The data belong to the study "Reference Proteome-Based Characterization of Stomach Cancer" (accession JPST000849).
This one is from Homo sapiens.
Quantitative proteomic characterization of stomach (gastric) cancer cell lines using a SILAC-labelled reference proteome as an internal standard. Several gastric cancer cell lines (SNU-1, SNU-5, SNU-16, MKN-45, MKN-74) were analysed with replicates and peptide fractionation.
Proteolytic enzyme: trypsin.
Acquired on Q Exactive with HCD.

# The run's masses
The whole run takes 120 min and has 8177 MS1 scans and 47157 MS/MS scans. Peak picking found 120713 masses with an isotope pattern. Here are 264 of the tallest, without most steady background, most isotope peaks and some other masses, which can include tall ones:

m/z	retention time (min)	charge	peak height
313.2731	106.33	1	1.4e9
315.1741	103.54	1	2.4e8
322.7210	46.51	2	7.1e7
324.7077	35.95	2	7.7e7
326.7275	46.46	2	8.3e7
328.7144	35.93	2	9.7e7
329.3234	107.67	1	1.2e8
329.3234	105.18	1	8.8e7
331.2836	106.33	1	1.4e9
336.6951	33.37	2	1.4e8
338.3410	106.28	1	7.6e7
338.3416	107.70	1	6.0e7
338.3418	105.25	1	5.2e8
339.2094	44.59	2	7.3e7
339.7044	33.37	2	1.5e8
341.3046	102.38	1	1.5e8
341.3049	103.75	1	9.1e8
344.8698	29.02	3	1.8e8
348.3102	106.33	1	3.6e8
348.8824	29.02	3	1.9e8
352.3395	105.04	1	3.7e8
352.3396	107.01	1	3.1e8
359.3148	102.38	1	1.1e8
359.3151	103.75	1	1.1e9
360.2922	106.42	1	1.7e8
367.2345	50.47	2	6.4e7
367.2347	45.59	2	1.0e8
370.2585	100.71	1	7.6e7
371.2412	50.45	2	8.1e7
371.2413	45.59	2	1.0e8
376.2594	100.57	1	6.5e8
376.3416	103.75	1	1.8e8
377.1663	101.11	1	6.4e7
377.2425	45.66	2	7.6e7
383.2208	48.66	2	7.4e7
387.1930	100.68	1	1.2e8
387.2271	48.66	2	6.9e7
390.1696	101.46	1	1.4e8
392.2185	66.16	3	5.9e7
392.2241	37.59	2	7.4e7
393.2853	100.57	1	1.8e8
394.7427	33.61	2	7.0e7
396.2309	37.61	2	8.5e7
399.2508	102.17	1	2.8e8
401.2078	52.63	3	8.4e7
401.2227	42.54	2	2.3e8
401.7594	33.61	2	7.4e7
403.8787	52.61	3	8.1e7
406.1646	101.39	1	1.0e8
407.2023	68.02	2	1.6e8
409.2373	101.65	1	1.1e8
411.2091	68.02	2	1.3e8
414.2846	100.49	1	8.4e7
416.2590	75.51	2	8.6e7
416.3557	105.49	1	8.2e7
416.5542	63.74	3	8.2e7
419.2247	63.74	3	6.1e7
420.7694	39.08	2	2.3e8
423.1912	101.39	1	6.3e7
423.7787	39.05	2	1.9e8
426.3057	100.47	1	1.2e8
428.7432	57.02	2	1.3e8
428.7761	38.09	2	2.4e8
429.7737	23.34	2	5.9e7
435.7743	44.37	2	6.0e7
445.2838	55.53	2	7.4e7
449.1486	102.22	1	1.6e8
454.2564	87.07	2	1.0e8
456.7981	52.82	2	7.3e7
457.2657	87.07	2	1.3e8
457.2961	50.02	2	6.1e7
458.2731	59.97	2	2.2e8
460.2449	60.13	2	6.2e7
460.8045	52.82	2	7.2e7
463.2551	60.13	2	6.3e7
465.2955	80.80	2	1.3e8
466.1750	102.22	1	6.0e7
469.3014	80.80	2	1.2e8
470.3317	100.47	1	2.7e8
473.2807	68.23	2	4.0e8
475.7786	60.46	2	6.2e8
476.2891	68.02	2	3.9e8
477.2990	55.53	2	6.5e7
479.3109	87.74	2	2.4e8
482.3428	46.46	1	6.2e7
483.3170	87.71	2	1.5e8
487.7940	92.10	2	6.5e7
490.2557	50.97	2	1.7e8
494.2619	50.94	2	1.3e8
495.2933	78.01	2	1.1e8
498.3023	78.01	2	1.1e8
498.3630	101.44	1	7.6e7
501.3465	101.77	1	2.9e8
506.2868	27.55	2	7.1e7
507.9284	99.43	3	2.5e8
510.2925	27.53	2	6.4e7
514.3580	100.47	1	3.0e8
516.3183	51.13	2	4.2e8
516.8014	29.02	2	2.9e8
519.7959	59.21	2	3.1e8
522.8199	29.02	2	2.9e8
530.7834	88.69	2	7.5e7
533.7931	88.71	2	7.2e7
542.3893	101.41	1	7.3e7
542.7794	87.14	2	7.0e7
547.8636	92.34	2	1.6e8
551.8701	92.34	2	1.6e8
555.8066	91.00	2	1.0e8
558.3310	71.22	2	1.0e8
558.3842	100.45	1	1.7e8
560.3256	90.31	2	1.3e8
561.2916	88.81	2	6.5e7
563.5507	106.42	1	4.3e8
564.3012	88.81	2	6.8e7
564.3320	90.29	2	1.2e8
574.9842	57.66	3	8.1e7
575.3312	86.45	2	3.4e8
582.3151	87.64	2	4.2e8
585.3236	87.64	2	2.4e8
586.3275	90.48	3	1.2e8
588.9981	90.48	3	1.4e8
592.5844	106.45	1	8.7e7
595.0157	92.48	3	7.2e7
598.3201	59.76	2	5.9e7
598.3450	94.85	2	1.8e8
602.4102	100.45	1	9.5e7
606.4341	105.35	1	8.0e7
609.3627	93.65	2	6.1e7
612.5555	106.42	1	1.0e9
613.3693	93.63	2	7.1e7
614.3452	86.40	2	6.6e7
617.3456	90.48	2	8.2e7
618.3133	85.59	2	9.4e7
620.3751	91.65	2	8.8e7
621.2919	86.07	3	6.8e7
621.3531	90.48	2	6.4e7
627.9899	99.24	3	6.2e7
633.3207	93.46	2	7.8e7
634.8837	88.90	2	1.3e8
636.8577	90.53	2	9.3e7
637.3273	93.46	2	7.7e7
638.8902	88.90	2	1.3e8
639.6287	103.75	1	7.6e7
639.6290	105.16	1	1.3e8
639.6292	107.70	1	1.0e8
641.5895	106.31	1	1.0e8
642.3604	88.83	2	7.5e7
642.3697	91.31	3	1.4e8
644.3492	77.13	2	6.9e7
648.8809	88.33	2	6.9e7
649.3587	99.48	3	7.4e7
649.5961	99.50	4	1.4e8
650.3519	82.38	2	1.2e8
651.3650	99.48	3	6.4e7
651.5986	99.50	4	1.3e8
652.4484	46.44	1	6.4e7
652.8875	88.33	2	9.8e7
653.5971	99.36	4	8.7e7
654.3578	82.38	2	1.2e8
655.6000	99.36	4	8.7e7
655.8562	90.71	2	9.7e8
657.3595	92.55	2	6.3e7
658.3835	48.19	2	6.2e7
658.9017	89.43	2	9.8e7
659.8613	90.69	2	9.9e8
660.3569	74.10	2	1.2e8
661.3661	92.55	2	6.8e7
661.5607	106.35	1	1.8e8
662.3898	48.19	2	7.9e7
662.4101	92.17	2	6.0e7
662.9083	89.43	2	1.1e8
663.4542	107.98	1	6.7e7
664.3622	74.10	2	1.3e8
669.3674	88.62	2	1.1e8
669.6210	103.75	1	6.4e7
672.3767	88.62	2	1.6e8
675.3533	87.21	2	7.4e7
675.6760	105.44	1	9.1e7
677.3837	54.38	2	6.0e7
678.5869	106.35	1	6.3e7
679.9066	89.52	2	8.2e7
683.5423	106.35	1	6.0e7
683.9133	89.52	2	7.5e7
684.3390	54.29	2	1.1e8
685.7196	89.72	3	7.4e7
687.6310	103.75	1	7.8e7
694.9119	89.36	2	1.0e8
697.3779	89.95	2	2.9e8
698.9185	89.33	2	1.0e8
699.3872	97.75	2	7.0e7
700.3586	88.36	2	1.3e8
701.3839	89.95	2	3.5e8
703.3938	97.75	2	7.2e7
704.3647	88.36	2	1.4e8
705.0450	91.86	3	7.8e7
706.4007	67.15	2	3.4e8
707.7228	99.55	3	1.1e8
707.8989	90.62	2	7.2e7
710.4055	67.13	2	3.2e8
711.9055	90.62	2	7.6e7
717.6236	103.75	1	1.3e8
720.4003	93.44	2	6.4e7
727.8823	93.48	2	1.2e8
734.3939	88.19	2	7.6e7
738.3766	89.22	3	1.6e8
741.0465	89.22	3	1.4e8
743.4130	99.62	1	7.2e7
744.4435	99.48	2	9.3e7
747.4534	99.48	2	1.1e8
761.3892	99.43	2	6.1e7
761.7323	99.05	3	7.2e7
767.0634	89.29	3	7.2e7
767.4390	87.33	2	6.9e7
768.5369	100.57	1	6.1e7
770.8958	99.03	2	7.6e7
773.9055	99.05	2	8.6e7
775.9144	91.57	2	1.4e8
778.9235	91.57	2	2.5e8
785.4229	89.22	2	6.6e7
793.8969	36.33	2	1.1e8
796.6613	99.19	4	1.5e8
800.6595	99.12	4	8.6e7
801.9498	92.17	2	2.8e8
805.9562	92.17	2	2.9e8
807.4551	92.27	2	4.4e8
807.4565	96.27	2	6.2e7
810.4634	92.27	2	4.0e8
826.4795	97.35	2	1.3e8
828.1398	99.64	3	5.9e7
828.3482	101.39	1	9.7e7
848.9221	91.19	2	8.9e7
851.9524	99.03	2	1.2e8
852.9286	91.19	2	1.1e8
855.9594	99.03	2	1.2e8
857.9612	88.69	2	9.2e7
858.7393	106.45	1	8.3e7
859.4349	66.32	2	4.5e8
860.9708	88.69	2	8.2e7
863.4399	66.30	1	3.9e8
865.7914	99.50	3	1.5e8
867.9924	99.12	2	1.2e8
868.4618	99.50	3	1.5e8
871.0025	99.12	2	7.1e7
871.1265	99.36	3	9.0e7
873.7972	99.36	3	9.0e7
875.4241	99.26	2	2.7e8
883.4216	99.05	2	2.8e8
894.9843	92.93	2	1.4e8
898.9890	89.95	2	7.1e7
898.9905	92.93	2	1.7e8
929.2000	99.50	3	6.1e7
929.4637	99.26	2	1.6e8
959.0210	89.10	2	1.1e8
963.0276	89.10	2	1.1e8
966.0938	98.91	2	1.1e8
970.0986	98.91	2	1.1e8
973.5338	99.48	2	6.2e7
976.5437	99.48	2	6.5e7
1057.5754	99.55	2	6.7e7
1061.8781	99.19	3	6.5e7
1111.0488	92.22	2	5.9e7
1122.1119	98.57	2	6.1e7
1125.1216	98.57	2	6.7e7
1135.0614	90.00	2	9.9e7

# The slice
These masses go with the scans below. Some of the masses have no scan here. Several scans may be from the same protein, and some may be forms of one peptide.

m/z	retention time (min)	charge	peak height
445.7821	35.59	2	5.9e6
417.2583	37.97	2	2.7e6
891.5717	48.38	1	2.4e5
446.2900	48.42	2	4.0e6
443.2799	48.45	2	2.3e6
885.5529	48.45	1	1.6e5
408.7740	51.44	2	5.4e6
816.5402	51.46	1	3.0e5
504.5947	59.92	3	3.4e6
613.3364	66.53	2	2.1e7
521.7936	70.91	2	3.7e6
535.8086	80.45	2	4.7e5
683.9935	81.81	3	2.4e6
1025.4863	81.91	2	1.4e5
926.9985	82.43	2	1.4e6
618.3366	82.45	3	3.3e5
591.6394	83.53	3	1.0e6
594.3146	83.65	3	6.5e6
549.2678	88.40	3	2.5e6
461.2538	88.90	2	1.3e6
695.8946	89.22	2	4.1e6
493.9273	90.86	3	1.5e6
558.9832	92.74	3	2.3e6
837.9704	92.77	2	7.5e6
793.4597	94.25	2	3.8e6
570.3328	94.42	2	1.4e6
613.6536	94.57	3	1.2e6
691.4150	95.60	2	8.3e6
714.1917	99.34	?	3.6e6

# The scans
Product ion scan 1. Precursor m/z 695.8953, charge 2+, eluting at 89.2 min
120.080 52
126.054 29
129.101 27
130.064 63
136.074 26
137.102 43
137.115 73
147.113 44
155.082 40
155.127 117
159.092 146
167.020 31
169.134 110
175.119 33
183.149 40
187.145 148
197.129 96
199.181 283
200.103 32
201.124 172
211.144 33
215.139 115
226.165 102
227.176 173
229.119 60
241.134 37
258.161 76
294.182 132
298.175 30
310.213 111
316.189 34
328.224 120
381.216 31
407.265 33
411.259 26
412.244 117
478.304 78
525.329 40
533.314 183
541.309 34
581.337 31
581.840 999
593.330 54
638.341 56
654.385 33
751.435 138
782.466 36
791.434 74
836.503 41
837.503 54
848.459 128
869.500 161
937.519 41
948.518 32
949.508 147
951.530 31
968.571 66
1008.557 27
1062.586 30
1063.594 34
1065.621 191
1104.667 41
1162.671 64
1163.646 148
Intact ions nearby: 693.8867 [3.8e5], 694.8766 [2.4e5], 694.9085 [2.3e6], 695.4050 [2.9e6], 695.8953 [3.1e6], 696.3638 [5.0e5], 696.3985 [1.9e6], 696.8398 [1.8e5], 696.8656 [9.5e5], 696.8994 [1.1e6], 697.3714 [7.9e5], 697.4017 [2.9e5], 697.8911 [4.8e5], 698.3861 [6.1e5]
Fragment annotation: 155.127: y(1), 159.092: imm W, 169.134: int(PV-CO), 183.149: int(LP-CO), 197.129: int(PV), 199.181: int(II-CO), 201.124: a(2), 211.144: int(LP), 226.165: y(2), 227.176: int(II), 229.119: b(2), 294.182: int(PPV), 298.175: a(3), 381.216: int(PPVS), 407.265: int(LPPV), 412.244: y(3), 525.329: y(4), 533.314: y(10)++, 581.840: y(11)++, 782.466: y(7), 848.459: b(9)-H2O, 869.500: y(8), 968.571: y(9), 1065.621: y(10), 1162.671: y(11)
Candidates, best first:
#1 DLPPVSGSIIWAK[+8.0142] | 99%
From: Cytoplasmic dynein 1 heavy chain 1 (DYNC1H1, Q14204)

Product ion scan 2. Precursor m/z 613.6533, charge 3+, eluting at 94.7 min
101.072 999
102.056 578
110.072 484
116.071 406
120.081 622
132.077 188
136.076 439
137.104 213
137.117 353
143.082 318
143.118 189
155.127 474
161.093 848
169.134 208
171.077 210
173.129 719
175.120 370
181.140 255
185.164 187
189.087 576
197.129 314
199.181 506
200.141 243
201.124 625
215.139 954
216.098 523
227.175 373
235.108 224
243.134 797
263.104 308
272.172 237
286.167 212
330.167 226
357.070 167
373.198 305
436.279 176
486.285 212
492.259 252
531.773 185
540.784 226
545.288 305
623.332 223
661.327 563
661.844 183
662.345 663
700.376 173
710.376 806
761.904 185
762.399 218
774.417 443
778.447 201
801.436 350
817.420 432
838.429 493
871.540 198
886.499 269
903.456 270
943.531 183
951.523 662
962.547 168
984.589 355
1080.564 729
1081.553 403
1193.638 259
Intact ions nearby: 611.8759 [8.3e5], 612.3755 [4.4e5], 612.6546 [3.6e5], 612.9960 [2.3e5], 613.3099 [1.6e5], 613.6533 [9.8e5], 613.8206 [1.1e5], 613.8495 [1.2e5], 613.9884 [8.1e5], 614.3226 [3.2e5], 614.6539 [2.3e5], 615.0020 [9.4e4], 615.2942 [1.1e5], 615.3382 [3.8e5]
Fragment annotation: 101.072: imm Q, 102.056: imm E, 110.072: imm H, 137.117: y(1)-H2O, 155.127: y(1), 161.093: a(2), 171.077: b(2)-H2O, 189.087: b(2), 286.167: y(2), 330.167: int(SLE), 373.198: y(3), 486.285: y(4), 531.773: y(9)-H2O++, 540.784: y(9)++, 623.332: y(5), 661.844: y(11)++, 710.376: y(6), 761.904: y(13)++, 817.420: y(14)-NH3++, 838.429: y(7), 951.523: y(8), 1080.564: y(9), 1193.638: y(10)
Candidates, best first:
#1 TSQSLEIELQSHLSMK[+8.0142] | 99%
From: Keratin, type I cytoskeletal 20 (KRT20, P35900) (or a close relative)

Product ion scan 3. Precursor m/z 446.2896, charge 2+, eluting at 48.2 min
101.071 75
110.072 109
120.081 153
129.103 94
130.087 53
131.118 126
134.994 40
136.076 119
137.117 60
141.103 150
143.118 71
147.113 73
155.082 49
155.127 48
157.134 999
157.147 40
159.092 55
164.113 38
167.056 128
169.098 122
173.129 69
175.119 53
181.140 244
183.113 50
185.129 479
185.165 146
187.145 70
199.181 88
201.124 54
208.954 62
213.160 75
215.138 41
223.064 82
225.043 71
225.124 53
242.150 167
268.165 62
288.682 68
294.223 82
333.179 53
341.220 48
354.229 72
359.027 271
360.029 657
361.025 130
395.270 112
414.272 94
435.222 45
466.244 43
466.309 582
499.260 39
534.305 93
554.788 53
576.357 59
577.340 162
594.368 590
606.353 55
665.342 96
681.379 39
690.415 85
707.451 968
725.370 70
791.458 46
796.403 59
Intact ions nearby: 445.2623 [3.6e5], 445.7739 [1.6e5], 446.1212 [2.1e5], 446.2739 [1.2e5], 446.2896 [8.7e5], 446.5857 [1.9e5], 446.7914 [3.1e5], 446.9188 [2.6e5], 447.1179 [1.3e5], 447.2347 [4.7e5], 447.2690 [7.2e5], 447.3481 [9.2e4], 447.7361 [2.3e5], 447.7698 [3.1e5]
Fragment annotation: 101.071: imm Q, 157.134: a(2), 164.113: y(1)-NH3, 181.140: y(1), 185.129: b(2), 187.145: int(TL-CO), 215.138: int(TL), 242.150: int(LQ), 288.682: y(5)-H2O++, 294.223: y(2), 354.229: y(6)++, 395.270: y(3), 466.309: y(4), 576.357: y(5)-H2O, 577.340: y(5)-NH3, 594.368: y(5), 707.451: y(6)
Candidates, best first:
#1 AILQATLR[+6.0201] | 99%
From: Aminoacyl tRNA synthase complex-interacting multifunctional protein 1 (AIMP1, Q12904)

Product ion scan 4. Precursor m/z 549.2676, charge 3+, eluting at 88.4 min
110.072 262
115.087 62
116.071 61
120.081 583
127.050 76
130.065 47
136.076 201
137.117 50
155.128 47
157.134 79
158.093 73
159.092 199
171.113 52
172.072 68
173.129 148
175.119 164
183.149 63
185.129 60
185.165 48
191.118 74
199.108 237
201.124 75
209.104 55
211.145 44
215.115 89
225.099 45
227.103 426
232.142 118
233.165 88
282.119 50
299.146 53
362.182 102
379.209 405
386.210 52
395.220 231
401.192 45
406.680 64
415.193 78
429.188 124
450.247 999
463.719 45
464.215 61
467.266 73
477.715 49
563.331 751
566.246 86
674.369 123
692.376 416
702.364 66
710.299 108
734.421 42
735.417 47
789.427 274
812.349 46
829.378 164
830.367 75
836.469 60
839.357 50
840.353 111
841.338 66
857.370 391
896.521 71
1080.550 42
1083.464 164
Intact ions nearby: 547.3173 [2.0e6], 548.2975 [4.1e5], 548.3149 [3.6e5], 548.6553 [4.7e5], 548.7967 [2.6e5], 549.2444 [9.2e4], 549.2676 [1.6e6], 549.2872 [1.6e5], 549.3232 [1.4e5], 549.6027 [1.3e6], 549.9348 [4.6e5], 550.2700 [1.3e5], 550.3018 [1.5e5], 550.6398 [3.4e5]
Fragment annotation: 110.072: imm H, 120.081: imm F, 157.134: int(IA-CO), 158.093: y(1)-NH3, 159.092: imm W, 172.072: b(2), 175.119: y(1), 185.129: int(IA), 199.108: int(PE-CO), 209.104: int(AH), 215.115: y(2)-NH3, 225.099: int(HS), 227.103: int(PE), 232.142: y(2), 282.119: int(HSG), 362.182: y(3)-NH3, 379.209: y(3), 386.210: y(7)-H2O++, 395.220: y(7)++, 401.192: a(4), 429.188: b(4), 450.247: y(4), 477.715: b(9)++, 563.331: y(5), 566.246: b(5), 674.369: y(6)-H2O, 692.376: y(6), 710.299: b(7), 789.427: y(7), 829.378: a(8), 839.357: b(8)-H2O, 857.370: b(8), 1080.550: y(10), 1083.464: b(10)
Candidates, best first:
#1 GNWAHSGFPEIAFGR | 99%
From: DNA mismatch repair protein Msh6 (MSH6, P52701)

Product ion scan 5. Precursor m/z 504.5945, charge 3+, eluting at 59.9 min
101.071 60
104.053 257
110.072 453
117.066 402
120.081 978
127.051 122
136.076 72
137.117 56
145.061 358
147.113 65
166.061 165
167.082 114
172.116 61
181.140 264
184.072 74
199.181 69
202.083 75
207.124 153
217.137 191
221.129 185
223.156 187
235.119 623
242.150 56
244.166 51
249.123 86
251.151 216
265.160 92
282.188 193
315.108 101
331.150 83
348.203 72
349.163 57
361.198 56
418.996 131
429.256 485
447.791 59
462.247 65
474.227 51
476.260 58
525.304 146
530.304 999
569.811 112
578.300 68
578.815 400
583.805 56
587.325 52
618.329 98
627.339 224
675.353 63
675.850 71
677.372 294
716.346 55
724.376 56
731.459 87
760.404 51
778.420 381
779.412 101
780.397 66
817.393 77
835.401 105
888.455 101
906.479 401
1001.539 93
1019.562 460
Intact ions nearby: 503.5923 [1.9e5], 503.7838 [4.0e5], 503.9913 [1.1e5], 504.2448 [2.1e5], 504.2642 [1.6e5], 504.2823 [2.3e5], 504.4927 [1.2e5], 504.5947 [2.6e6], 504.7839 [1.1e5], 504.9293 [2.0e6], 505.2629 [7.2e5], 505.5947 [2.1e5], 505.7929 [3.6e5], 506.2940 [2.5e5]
Fragment annotation: 101.071: imm Q, 110.072: imm H, 117.066: a(2), 120.081: imm F, 127.051: b(2)-H2O, 145.061: b(2), 181.140: y(1), 184.072: int(SN-H2O), 202.083: int(SN), 207.124: int(PH-CO), 221.129: int(TF-CO), 223.156: int(HL-CO), 235.119: int(PH), 242.150: int(LQ), 249.123: int(TF), 251.151: int(HL), 265.160: y(2)-NH3, 282.188: y(2), 348.203: int(PHL), 349.163: int(NPH), 429.256: y(3), 462.247: int(NPHL), 476.260: int(PHLQ), 530.304: y(4), 569.811: y(9)-H2O++, 578.815: y(9)++, 627.339: y(10)++, 675.353: y(11)-H2O++, 675.850: y(11)-NH3++, 677.372: y(5), 716.346: b(7)-H2O, 724.376: int(PHLQTF), 760.404: y(6)-H2O, 778.420: y(6), 817.393: b(8)-H2O, 835.401: b(8), 906.479: y(7), 1019.562: y(8)
Candidates, best first:
#1 GSNPHLQTFTFTR[+6.0201] | 99%
From: Extended synaptotagmin-1 (ESYT1, Q9BSJ8)

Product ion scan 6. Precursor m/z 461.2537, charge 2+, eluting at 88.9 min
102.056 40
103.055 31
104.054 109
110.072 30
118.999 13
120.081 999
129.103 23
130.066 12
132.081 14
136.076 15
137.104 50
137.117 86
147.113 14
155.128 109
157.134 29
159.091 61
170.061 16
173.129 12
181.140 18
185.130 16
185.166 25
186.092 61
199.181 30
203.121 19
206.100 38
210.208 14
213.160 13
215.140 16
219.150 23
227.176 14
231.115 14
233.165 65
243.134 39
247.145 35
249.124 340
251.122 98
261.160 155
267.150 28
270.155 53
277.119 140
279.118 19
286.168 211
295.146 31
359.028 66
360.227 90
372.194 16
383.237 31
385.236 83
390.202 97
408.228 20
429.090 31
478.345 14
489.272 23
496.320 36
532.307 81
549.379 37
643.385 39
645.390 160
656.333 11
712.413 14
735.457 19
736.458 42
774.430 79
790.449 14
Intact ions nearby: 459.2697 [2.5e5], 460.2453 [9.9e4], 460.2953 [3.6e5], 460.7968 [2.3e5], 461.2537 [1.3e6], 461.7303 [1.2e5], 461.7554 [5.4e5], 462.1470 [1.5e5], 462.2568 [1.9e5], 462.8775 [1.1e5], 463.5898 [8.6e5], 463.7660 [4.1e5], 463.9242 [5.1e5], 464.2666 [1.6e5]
Fragment annotation: 102.056: imm E, 104.054: imm M, 120.081: imm F, 137.117: y(1)-H2O, 155.128: y(1), 203.121: int(VM-CO), 215.140: int(EL-CO), 219.150: int(FV-CO), 231.115: int(VM), 233.165: int(LF-CO), 243.134: int(EL), 247.145: int(FV), 249.124: a(2), 261.160: int(LF), 277.119: b(2), 286.168: y(2), 360.227: int(LFV), 372.194: b(3)-H2O, 385.236: y(3), 390.202: b(3), 489.272: int(ELFV), 532.307: y(4), 645.390: y(5), 774.430: y(6)
Candidates, best first:
#1 FELFVMK[+8.0142] | 99%
From: Lysine--tRNA ligase (KARS1, Q15046)

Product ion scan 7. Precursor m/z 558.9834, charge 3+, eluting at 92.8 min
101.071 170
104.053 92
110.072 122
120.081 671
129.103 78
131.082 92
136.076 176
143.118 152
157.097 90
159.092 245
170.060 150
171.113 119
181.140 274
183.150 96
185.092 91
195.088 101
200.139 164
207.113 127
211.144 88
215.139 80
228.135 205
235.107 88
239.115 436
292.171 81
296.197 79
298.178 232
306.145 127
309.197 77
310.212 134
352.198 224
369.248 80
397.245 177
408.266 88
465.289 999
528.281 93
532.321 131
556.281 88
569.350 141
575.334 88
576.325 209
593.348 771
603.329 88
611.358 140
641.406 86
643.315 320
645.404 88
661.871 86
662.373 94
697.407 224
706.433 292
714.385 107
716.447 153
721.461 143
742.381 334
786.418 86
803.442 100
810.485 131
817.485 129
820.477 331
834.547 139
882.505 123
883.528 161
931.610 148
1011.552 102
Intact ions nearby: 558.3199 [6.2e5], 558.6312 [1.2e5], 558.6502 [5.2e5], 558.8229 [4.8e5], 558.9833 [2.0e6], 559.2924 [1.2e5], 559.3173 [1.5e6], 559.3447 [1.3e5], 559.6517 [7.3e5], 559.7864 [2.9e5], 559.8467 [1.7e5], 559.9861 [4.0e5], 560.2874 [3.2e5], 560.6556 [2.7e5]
Fragment annotation: 101.071: imm Q, 104.053: imm M, 157.097: a(2), 181.140: y(1), 183.150: int(PL-CO), 185.092: b(2), 200.139: int(LN-CO), 211.144: int(PL), 228.135: int(LN), 292.171: y(2)-NH3, 298.178: b(3), 309.197: y(2), 310.212: int(PLV), 369.248: a(4), 397.245: b(4), 408.266: y(3), 465.289: y(4), 528.281: b(5), 556.281: int(PLVMD), 576.325: y(5)-NH3, 593.348: y(5), 643.315: b(6), 706.433: y(6), 714.385: a(7), 742.381: b(7), 803.442: y(7)-NH3, 820.477: y(7)
Candidates, best first:
#1 SPLVMDVLNIQGVQR[+6.0201] | 99%
From: Cytoplasmic dynein 1 heavy chain 1 (DYNC1H1, Q14204)

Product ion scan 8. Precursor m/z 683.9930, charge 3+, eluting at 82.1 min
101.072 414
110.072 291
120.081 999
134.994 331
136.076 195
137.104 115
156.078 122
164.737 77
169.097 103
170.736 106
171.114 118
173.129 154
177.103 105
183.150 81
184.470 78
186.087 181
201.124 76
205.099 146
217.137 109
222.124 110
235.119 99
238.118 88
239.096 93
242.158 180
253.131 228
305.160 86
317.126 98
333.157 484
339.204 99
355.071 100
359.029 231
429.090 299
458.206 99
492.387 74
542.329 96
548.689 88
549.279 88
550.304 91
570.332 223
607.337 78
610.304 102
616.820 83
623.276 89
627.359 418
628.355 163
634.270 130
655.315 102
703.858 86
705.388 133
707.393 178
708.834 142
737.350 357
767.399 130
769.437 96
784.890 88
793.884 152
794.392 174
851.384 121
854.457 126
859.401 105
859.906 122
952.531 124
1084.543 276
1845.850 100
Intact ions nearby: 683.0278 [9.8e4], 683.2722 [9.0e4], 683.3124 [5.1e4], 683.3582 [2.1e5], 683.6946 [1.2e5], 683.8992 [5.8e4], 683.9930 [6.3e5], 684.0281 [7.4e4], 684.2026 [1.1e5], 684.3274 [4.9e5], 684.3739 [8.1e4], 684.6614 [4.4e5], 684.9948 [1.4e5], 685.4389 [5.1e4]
Fragment annotation: 101.072: imm Q, 110.072: imm H, 120.081: imm F, 177.103: a(2), 205.099: b(2), 242.158: y(2), 305.160: a(3), 317.126: int(GQM), 333.157: b(3), 570.332: y(5), 707.393: y(6), 708.834: y(12)++, 737.350: y(13)++, 784.890: y(14)-H2O++, 793.884: y(14)++, 794.392: y(14)++ M+1, 854.457: y(7), 859.401: y(15)++, 859.906: y(15)++ M+1, 1084.543: y(9), 1845.850: y(16)
Candidates, best first:
#1 FGQMLGSNMTEFHSQISK[+8.0142] | 99%
From: Cytoplasmic dynein 1 heavy chain 1 (DYNC1H1, Q14204)

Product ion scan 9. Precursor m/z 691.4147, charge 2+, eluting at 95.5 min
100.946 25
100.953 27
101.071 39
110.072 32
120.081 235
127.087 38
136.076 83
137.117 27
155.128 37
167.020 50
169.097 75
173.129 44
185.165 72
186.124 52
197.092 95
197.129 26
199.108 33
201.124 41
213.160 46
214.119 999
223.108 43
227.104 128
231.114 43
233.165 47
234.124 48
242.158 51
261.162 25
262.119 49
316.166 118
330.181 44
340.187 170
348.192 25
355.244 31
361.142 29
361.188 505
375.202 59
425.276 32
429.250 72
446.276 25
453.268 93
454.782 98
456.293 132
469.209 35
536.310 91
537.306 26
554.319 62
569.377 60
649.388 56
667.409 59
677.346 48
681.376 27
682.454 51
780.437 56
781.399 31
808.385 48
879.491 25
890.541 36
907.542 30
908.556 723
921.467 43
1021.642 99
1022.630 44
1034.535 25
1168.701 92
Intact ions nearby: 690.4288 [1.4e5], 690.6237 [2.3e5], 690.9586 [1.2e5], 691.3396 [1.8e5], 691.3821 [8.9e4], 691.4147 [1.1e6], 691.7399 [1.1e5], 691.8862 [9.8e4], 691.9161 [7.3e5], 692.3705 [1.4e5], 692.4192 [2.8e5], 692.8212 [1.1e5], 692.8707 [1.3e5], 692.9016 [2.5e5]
Fragment annotation: 120.081: imm F, 137.117: y(1)-H2O, 155.128: y(1), 173.129: int(LS-CO), 186.124: a(2), 197.092: b(2)-NH3, 199.108: int(PE-CO), 201.124: int(LS), 214.119: b(2), 227.104: int(PE), 233.165: int(FL-CO), 234.124: int(NF-CO), 242.158: y(2), 261.162: int(FL), 262.119: int(NF), 340.187: int(LPE), 355.244: y(3), 361.188: b(3), 375.202: int(NFL), 446.276: y(8)-NH3++, 453.268: int(LPEI), 454.782: y(8)++, 456.293: y(4), 554.319: int(PEIIT), 569.377: y(5), 682.454: y(6), 890.541: y(8)-H2O, 908.556: y(8), 1021.642: y(9), 1168.701: y(10)
Candidates, best first:
#1 VNFLPEIITLSK[+8.0142] | 99%
From: Cytoplasmic dynein 1 heavy chain 1 (DYNC1H1, Q14204)

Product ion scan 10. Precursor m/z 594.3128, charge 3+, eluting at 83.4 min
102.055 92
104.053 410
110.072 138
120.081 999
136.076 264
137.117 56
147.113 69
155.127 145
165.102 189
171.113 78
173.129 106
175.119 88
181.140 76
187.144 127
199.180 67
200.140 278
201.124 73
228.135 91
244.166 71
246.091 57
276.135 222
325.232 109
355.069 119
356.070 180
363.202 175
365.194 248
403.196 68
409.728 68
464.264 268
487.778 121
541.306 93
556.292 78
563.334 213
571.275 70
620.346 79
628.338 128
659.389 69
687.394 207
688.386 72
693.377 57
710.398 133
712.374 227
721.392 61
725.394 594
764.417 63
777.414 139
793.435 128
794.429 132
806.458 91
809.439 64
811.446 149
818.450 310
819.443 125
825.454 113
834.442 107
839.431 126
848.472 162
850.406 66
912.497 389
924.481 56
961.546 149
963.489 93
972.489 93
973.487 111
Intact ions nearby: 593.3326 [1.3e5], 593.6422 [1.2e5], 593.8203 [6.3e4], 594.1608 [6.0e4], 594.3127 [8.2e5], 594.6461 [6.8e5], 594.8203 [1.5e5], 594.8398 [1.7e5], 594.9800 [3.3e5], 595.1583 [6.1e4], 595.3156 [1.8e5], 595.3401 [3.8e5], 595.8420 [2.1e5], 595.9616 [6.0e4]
Fragment annotation: 102.055: imm E, 104.053: imm M, 110.072: imm H, 120.081: imm F, 137.117: y(1)-H2O, 155.127: y(1), 171.113: int(GL), 200.140: a(2), 228.135: b(2), 246.091: int(MN), 325.232: y(3), 363.202: y(7)++, 365.194: b(3), 464.264: b(4), 541.306: y(5), 556.292: y(15)+++, 563.334: b(5), 571.275: int(PSSEGL), 628.338: y(6), 693.377: b(6)-NH3, 710.398: b(6), 725.394: y(7), 793.435: b(7)-H2O, 794.429: b(7)-NH3, 811.446: b(7), 839.431: y(8), 924.481: b(8)-H2O
Candidates, best first:
#1 NLHVVFTMNPSSEGLK[+8.0142] | 99%
From: Cytoplasmic dynein 1 heavy chain 1 (DYNC1H1, Q14204)

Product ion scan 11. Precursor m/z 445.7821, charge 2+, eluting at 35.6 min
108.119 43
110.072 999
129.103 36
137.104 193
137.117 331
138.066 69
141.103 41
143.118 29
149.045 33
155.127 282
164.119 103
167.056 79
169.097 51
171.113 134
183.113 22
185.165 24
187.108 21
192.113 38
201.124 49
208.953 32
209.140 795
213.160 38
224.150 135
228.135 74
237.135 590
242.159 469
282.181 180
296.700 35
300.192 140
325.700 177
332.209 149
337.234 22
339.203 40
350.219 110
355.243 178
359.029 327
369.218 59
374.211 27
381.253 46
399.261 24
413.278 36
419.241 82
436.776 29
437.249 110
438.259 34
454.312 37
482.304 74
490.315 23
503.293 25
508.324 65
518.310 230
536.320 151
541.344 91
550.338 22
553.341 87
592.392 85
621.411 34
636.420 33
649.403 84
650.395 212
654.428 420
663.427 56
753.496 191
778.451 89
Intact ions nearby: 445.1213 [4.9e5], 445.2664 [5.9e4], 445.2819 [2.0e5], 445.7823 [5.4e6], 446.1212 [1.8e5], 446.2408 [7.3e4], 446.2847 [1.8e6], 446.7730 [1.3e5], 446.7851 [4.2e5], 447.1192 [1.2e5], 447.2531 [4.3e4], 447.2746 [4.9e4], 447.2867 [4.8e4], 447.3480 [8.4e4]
Fragment annotation: 110.072: imm H, 137.117: y(1)-H2O, 155.127: y(1), 169.097: int(SV-H2O), 183.113: int(LS-H2O), 185.165: int(VL-CO), 187.108: int(SV), 201.124: int(LS), 209.140: a(2), 213.160: int(VL), 224.150: y(2)-H2O, 237.135: b(2), 242.159: y(2), 282.181: int(VLS-H2O), 300.192: int(VLS), 332.209: b(3)-H2O, 337.234: y(3)-H2O, 350.219: b(3), 355.243: y(3), 399.261: int(VLSV), 413.278: int(LSVL), 419.241: b(4)-H2O, 436.776: p-H2O++, 437.249: b(4), 454.312: y(4), 508.324: a(5), 518.310: b(5)-H2O, 536.320: b(5), 541.344: y(5), 621.411: a(6), 636.420: y(6)-H2O, 649.403: b(6), 654.428: y(6), 753.496: y(7)
Candidates, best first:
#1 HVLSVLSK[+8.0142] | 99%
From: Glutathione synthetase (GSS, P48637)

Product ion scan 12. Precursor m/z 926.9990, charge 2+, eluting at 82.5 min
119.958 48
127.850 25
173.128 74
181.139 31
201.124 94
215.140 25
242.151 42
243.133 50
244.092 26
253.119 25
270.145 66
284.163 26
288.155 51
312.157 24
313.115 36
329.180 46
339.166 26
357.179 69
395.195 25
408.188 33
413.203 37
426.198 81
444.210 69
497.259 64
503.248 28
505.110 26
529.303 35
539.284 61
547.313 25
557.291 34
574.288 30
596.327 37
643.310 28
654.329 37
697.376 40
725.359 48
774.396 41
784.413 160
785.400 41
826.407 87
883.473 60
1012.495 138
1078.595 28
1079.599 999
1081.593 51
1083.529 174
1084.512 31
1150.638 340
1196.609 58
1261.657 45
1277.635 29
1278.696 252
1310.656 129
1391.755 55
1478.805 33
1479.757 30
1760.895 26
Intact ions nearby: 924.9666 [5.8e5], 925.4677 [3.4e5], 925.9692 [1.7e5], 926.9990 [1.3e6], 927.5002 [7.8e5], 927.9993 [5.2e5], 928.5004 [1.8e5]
Fragment annotation: 173.128: a(2), 181.139: y(1), 201.124: b(2), 242.151: int(LQ), 270.145: b(3)-H2O, 288.155: b(3), 329.180: int(SLQ), 357.179: b(4)-H2O, 444.210: b(5)-H2O, 497.259: y(4), 557.291: b(6)-H2O, 596.327: y(5), 697.376: y(6), 774.396: b(8), 784.413: y(7), 883.473: y(8), 1079.599: y(10), 1150.638: y(11), 1261.657: y(12)-NH3, 1278.696: y(12), 1391.755: y(13), 1478.805: y(14)
Candidates, best first:
#1 SLSSSLQAPVVSTVGMQR[+6.0201] | 99%
From: Keratin, type I cytoskeletal 20 (KRT20, P35900) (or a close relative)

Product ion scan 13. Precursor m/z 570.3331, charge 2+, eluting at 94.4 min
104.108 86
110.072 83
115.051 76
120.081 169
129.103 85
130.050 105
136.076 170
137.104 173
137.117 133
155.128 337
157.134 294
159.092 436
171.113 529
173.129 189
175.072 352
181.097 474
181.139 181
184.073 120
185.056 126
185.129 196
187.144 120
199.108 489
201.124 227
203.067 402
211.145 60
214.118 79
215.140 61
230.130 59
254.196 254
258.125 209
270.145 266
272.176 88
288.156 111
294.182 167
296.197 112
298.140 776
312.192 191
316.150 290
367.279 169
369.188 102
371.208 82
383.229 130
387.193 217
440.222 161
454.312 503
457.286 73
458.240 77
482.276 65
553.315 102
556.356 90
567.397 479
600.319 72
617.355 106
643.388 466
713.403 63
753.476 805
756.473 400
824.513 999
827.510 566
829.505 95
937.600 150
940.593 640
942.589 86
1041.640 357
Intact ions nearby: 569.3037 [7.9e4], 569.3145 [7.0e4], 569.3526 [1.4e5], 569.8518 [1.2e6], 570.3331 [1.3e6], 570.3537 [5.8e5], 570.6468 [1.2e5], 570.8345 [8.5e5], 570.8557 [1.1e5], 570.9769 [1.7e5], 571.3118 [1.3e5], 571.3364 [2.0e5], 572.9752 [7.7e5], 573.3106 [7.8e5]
Fragment annotation: 137.117: y(1)-H2O, 155.128: y(1), 157.134: int(LA-CO), 159.092: imm W, 173.129: int(SL-CO), 175.072: a(2), 185.056: b(2)-H2O, 185.129: int(LA), 201.124: int(SL), 203.067: b(2), 230.130: int(AW-CO), 254.196: y(2), 258.125: int(AW), 288.156: a(3), 298.140: b(3)-H2O, 316.150: b(3), 367.279: y(3), 371.208: int(LAW), 387.193: b(4), 454.312: y(4), 458.240: int(SLAW), 567.397: y(5), 753.476: y(6), 824.513: y(7), 937.600: y(8)
Candidates, best first:
#1 DSLAWLSLVK[+8.0142] | 99%
From: Deoxyribose-phosphate aldolase (DERA, Q9Y315)

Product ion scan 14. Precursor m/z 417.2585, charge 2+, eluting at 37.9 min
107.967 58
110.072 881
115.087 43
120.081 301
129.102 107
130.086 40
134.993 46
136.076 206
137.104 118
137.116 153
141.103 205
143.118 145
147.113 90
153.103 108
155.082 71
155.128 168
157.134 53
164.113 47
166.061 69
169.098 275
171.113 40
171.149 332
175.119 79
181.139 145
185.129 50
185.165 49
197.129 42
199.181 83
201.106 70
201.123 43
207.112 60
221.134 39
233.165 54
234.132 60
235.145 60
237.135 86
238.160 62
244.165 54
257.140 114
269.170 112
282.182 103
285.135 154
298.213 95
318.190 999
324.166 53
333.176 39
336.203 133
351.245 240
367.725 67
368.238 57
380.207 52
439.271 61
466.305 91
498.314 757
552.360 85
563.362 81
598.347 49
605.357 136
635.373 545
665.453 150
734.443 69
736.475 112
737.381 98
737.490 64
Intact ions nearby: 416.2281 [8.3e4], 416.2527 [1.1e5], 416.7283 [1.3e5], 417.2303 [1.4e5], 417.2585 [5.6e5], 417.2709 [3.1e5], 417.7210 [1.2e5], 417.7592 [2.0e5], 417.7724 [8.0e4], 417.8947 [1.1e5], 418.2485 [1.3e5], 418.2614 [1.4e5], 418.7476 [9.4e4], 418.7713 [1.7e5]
Fragment annotation: 110.072: imm H, 120.081: imm F, 143.118: int(LG-CO), 164.113: y(1)-NH3, 171.113: int(LG), 171.149: a(2), 181.139: y(1), 221.134: y(2)-NH3, 237.135: int(VH), 238.160: y(2), 257.140: int(HF-CO), 285.135: int(HF), 318.190: y(5)++, 336.203: b(3), 351.245: y(3), 367.725: y(6)++, 498.314: y(4), 635.373: y(5), 734.443: y(6)
Candidates, best first:
#1 VVHFLGR[+6.0201] | 99%
From: Glycogenin-1 (GYG1, P46976)

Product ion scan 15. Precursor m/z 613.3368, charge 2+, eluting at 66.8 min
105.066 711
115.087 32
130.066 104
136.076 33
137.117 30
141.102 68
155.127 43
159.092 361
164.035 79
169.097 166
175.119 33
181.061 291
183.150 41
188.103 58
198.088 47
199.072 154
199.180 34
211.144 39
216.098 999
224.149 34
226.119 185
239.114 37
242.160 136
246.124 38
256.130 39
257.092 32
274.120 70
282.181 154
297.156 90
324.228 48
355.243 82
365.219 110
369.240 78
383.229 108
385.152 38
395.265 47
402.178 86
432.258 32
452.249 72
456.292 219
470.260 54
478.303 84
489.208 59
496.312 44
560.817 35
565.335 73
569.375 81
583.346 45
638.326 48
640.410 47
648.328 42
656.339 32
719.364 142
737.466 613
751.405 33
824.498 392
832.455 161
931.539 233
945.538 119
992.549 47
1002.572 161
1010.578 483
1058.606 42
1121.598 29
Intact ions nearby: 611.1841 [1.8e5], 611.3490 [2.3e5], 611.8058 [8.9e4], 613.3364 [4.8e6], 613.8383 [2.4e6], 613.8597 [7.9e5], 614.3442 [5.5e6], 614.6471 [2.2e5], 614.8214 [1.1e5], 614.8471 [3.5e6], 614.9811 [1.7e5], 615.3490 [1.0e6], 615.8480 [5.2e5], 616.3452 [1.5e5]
Fragment annotation: 137.117: y(1)-H2O, 141.102: int(PA-CO), 155.127: y(1), 159.092: imm W, 169.097: int(PA), 188.103: a(2), 198.088: b(2)-H2O, 199.072: b(2)-NH3, 216.098: b(2), 224.149: y(2)-H2O, 242.160: y(2), 246.124: int(WS-CO), 256.130: int(SPA), 274.120: int(WS), 282.181: int(PAL), 355.243: y(3), 369.240: y(7)++, 383.229: int(PALT), 385.152: b(3)-NH3, 402.178: b(3), 456.292: y(4), 489.208: b(4), 496.312: int(PALTI), 560.817: y(10)-H2O++, 569.375: y(5), 583.346: int(PALTIS), 640.410: y(6), 737.466: y(7), 824.498: y(8), 1010.578: y(9)
Candidates, best first:
#1 SQWSPALTISK[+8.0142] | 99%
From: Ubiquitin-conjugating enzyme E2 D2 (UBE2D2, P62837) (or a close relative)

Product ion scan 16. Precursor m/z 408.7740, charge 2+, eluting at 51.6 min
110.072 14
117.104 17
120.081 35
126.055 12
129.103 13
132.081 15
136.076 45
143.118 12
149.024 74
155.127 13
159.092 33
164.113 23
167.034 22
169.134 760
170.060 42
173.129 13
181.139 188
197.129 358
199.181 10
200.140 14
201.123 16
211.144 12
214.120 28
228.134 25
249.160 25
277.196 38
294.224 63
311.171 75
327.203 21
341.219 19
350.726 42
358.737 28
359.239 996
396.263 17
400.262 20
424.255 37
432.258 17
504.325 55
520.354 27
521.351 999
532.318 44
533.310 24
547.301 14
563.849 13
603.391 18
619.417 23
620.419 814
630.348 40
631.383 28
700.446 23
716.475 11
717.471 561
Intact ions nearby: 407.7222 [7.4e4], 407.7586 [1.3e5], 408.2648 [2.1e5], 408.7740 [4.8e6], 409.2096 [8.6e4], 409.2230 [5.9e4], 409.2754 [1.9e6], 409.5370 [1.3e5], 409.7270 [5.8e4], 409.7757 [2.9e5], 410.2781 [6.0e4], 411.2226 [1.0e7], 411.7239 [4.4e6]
Fragment annotation: 164.113: y(1)-NH3, 169.134: a(2), 181.139: y(1), 197.129: b(2), 200.140: int(NL-CO), 214.120: int(VN), 228.134: int(NL), 277.196: y(2)-NH3, 294.224: y(2), 311.171: int(PVN), 327.203: int(VNL), 341.219: int(NLL), 350.726: y(6)-NH3++, 359.239: y(6)++, 400.262: p-NH3++, 424.255: int(PVNL), 504.325: y(4)-NH3, 521.351: y(4), 603.391: y(5)-NH3, 620.419: y(5), 700.446: y(6)-NH3, 717.471: y(6)
Candidates, best first:
#1 VPVNLLR[+6.0201] | 99%
From: Cytoplasmic dynein 1 heavy chain 1 (DYNC1H1, Q14204)

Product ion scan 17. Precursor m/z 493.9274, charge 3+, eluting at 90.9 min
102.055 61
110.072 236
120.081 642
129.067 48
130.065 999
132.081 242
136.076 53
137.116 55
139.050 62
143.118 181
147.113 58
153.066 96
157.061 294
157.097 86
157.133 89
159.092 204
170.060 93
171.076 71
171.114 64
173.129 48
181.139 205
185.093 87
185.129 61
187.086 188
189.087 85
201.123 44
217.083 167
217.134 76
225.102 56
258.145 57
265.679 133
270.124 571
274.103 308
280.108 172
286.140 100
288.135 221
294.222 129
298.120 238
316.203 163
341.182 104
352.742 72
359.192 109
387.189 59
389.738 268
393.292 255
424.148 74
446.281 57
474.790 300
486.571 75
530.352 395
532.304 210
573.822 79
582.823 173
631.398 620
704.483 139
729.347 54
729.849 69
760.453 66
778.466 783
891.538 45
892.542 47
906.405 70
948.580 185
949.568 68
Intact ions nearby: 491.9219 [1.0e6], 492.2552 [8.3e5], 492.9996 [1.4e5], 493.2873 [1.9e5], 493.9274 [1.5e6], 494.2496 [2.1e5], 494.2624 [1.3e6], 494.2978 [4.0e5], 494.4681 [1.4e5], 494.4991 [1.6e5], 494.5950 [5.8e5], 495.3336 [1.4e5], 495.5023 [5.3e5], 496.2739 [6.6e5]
Fragment annotation: 102.055: a(1), 110.072: imm H, 120.081: imm F, 143.118: int(GL-CO), 159.092: imm W, 171.114: int(GL), 181.139: y(1), 189.087: int(TD-CO), 217.083: int(TD), 265.679: y(4)++, 274.103: int(TDG), 286.140: int(DGL), 288.135: a(2), 294.222: y(2), 298.120: b(2)-H2O, 316.203: y(5)++, 387.189: int(TDGL), 389.738: y(6)++, 393.292: y(3), 446.281: y(7)++, 474.790: y(8)++, 530.352: y(4), 532.304: y(9)++, 573.822: y(10)-H2O++, 582.823: y(10)++, 631.398: y(5), 760.453: y(6)-H2O, 778.466: y(6), 948.580: y(8)
Candidates, best first:
#1 EWTDGLFTHVLR[+6.0201] | 99%
From: Cytoplasmic dynein 1 heavy chain 1 (DYNC1H1, Q14204)

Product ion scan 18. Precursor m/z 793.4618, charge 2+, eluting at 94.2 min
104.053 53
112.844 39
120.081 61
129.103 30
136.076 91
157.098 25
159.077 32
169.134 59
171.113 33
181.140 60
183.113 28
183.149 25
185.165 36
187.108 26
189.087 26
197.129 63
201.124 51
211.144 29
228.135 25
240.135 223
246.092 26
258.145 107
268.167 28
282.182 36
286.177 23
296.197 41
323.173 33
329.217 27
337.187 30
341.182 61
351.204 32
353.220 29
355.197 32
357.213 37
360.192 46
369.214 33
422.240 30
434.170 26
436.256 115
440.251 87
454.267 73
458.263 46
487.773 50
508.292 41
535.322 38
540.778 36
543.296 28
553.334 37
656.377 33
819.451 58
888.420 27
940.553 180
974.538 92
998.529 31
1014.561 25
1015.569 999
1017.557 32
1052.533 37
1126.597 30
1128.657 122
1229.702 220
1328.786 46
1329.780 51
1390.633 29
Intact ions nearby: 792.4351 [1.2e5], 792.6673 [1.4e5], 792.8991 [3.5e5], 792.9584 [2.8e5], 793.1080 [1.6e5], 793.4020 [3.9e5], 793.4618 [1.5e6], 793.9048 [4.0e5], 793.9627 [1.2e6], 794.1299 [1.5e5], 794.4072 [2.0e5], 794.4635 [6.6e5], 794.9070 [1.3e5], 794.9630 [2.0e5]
Fragment annotation: 120.081: imm F, 136.076: imm Y, 159.077: b(2), 169.134: int(PV-CO), 181.140: y(1), 183.113: int(VT-H2O), 183.149: int(LP-CO), 187.108: int(SV), 197.129: int(PV), 201.124: int(VT), 211.144: int(LP), 228.135: int(LN), 240.135: b(3)-H2O, 258.145: b(3), 268.167: int(SVV-H2O), 282.182: y(2), 286.177: int(SVV), 329.217: a(4), 357.213: b(4), 360.192: int(PVY), 440.251: b(5)-H2O, 458.263: b(5), 508.292: y(8)++, 543.296: y(4), 553.334: b(6)-H2O, 656.377: y(5), 819.451: y(6), 998.529: y(8)-NH3, 1015.569: y(8), 1128.657: y(9), 1229.702: y(10), 1328.786: y(11), 1329.780: y(11) M+1
Candidates, best first:
#1 ASVVTLPVYLNFTR[+6.0201] | 90%
From: Cytoplasmic dynein 1 heavy chain 1 (DYNC1H1, Q14204)

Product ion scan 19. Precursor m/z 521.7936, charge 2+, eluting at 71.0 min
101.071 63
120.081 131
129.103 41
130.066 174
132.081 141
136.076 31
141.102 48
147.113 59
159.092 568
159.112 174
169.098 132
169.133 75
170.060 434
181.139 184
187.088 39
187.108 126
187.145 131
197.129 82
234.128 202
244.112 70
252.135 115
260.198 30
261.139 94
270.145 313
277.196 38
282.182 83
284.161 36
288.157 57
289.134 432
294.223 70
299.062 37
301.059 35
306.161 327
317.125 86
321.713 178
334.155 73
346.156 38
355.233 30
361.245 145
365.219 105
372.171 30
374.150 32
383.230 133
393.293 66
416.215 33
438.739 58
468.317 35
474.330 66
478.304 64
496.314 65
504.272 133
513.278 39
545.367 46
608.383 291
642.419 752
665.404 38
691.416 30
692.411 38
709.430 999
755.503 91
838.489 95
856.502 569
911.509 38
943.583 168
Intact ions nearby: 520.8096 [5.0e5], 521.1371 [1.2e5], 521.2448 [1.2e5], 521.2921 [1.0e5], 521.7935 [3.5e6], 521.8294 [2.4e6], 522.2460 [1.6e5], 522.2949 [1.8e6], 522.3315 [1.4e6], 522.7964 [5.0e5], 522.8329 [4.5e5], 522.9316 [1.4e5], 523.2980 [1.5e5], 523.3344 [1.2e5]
Fragment annotation: 101.071: imm Q, 120.081: imm F, 159.092: imm W, 181.139: y(1), 277.196: y(2)-NH3, 294.223: y(2), 306.161: a(2), 334.155: b(2), 393.293: y(3), 416.215: int(TSQV), 513.278: p-NH3++, 608.383: y(5), 691.416: y(6)-H2O, 709.430: y(6), 838.489: y(7)-H2O, 856.502: y(7)
Candidates, best first:
#1 WFTSQVIR[+6.0201] | 99%
From: Cytoplasmic dynein 1 heavy chain 1 (DYNC1H1, Q14204)

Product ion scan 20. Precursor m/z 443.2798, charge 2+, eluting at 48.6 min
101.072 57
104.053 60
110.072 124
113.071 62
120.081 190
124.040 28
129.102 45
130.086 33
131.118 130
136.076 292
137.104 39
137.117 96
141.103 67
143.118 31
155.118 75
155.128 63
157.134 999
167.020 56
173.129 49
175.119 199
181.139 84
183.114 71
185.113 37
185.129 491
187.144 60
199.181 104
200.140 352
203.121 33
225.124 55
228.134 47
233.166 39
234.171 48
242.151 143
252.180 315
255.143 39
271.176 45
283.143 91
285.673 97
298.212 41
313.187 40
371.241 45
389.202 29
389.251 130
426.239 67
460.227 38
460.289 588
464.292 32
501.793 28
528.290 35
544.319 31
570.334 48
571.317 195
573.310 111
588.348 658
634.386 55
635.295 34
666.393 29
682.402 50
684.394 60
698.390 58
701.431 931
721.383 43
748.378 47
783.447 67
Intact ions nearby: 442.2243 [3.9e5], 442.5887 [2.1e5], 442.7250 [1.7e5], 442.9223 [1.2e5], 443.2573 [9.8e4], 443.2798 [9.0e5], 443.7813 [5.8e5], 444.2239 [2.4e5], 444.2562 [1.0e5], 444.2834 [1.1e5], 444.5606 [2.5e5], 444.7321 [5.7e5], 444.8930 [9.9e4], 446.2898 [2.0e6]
Against scan 3, the neutral mass is about 6.02 Da lighter. Recurring here: scan 3's b(2). Shifted by that mass: scan 3's y(1) to 175.119, y(3) to 389.251, y(4) to 460.289, y(5) to 588.348, y(6) to 701.431.
Fragment annotation: 101.072: imm Q, 157.134: a(2), 175.119: y(1), 185.129: b(2), 242.151: int(LQ), 271.176: y(2)-NH3, 285.673: y(5)-H2O++, 298.212: b(3), 313.187: int(LQA), 371.241: y(3)-H2O, 389.251: y(3), 460.289: y(4), 570.334: y(5)-H2O, 571.317: y(5)-NH3, 588.348: y(5), 701.431: y(6)
Candidates, best first:
#1 AILQATLR | 99%
From: Aminoacyl tRNA synthase complex-interacting multifunctional protein 1 (AIMP1, Q12904)

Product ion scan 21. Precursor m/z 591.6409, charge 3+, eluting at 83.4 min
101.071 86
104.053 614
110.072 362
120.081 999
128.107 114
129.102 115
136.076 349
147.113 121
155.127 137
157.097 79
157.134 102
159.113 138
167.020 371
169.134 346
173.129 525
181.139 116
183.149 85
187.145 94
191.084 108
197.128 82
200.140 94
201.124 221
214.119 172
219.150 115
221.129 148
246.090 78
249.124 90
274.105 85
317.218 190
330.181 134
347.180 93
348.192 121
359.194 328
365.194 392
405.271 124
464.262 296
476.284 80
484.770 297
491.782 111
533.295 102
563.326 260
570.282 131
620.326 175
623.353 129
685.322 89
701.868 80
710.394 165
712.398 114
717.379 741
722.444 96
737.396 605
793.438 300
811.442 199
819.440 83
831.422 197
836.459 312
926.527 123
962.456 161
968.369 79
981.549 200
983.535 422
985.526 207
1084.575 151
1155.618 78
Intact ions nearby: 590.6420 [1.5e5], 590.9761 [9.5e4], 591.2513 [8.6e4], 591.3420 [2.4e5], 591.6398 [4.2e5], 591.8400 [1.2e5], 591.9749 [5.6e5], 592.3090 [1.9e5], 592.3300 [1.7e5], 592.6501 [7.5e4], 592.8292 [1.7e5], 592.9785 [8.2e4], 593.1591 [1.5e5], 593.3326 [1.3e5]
Compared with scan 10, this peptide measures about 8.02 Da lighter. Recurring here: that scan's b(3), b(4), b(5), b(6) and b(7). Moved by the same mass: scan 10's y(1) to 147.113, y(3) to 317.218, y(5) to 533.295, y(6) to 620.326, y(7) to 717.379.
Fragment annotation: 104.053: imm M, 110.072: imm H, 120.081: imm F, 129.102: y(1)-H2O, 147.113: y(1), 159.113: y(3)++, 200.140: a(2), 221.129: int(FT-CO), 246.090: int(MN), 249.124: int(FT), 274.105: int(SEG), 317.218: y(3), 330.181: int(VFT-H2O), 347.180: b(3)-H2O, 348.192: int(VFT), 359.194: y(7)++, 365.194: b(3), 464.262: b(4), 533.295: y(5), 563.326: b(5), 620.326: y(6), 710.394: b(6), 717.379: y(7), 793.438: b(7)-H2O, 811.442: b(7), 831.422: y(8), 962.456: y(9)
Candidates, best first:
#1 NLHVVFTMNPSSEGLK | 99%
From: Cytoplasmic dynein 1 heavy chain 1 (DYNC1H1, Q14204)

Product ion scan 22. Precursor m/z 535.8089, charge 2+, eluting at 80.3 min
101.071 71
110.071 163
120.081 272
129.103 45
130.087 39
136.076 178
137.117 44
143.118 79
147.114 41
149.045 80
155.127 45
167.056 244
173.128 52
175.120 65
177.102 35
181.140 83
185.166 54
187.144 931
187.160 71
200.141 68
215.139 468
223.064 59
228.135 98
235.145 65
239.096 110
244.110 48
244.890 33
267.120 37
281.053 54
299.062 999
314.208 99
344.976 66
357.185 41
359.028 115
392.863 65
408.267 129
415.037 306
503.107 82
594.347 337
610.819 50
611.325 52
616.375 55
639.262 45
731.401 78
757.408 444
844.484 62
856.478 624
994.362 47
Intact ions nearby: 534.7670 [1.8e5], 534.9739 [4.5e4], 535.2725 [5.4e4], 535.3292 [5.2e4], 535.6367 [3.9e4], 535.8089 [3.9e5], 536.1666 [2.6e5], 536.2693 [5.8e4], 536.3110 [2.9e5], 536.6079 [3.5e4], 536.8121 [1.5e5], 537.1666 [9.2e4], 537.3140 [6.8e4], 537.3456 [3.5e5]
Fragment annotation: 136.076: imm Y, 181.140: y(1), 187.144: a(2), 215.139: b(2), 228.135: int(GIG), 244.110: int(WG), 314.208: b(3), 408.267: y(4), 594.347: y(5), 757.408: y(6), 856.478: y(7)
Candidates, best first:
#1 TIVYWGIGR[+6.0201] | 99%
From: DNA mismatch repair protein Msh6 (MSH6, P52701)

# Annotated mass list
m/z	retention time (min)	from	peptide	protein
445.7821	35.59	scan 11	HVLSVLSK[+8.0142]	GSS
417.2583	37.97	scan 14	VVHFLGR[+6.0201]	GYG1
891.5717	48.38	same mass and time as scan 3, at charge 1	AILQATLR[+6.0201]	AIMP1
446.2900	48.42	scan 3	AILQATLR[+6.0201]	AIMP1
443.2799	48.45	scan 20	AILQATLR	AIMP1
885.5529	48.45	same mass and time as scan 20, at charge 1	AILQATLR	AIMP1
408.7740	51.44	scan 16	VPVNLLR[+6.0201]	DYNC1H1
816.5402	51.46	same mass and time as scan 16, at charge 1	VPVNLLR[+6.0201]	DYNC1H1
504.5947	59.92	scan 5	GSNPHLQTFTFTR[+6.0201]	ESYT1
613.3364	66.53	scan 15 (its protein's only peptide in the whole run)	SQWSPALTISK[+8.0142]	UBE2D2 (or a close relative) (rests on one peptide)
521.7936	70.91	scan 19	WFTSQVIR[+6.0201]	DYNC1H1
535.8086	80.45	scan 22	TIVYWGIGR[+6.0201]	MSH6
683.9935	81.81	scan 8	FGQMLGSNMTEFHSQISK[+8.0142]	DYNC1H1
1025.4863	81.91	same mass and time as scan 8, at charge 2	FGQMLGSNMTEFHSQISK[+8.0142]	DYNC1H1
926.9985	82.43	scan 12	SLSSSLQAPVVSTVGMQR[+6.0201]	KRT20 (or a close relative)
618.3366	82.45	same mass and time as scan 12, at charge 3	SLSSSLQAPVVSTVGMQR[+6.0201]	KRT20 (or a close relative)
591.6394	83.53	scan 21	NLHVVFTMNPSSEGLK	DYNC1H1
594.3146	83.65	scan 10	NLHVVFTMNPSSEGLK[+8.0142]	DYNC1H1
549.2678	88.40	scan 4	GNWAHSGFPEIAFGR	MSH6
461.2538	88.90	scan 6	FELFVMK[+8.0142]	KARS1
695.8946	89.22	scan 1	DLPPVSGSIIWAK[+8.0142]	DYNC1H1
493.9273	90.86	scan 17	EWTDGLFTHVLR[+6.0201]	DYNC1H1
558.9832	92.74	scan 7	SPLVMDVLNIQGVQR[+6.0201]	DYNC1H1
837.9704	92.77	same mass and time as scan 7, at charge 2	SPLVMDVLNIQGVQR[+6.0201]	DYNC1H1
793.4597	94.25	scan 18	ASVVTLPVYLNFTR[+6.0201]	DYNC1H1
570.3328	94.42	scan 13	DSLAWLSLVK[+8.0142]	DERA
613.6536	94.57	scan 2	TSQSLEIELQSHLSMK[+8.0142]	KRT20 (or a close relative)
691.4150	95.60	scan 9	VNFLPEIITLSK[+8.0142]	DYNC1H1
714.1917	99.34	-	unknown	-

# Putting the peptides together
- Scans 1, 7, 8, 9, 10, 16, 17, 18, 19 and 21: 9 peptides of Cytoplasmic dynein 1 heavy chain 1 (DYNC1H1, Q14204). These scans cover residues 640-652, 737-748, 1131-1148, 1585-1599, 2274-2285, 3053-3076, 4134-4140 and 4602-4615 of its 4646 residues.
- Scans 2 and 12: 2 peptides of Keratin, type I cytoskeletal 20 (KRT20, P35900). These scans cover residues 11-28 and 292-307 of its 424 residues.
- Scans 4 and 22: 2 peptides of DNA mismatch repair protein Msh6 (MSH6, P52701). These scans cover residues 454-468 and 966-974 of its 1360 residues.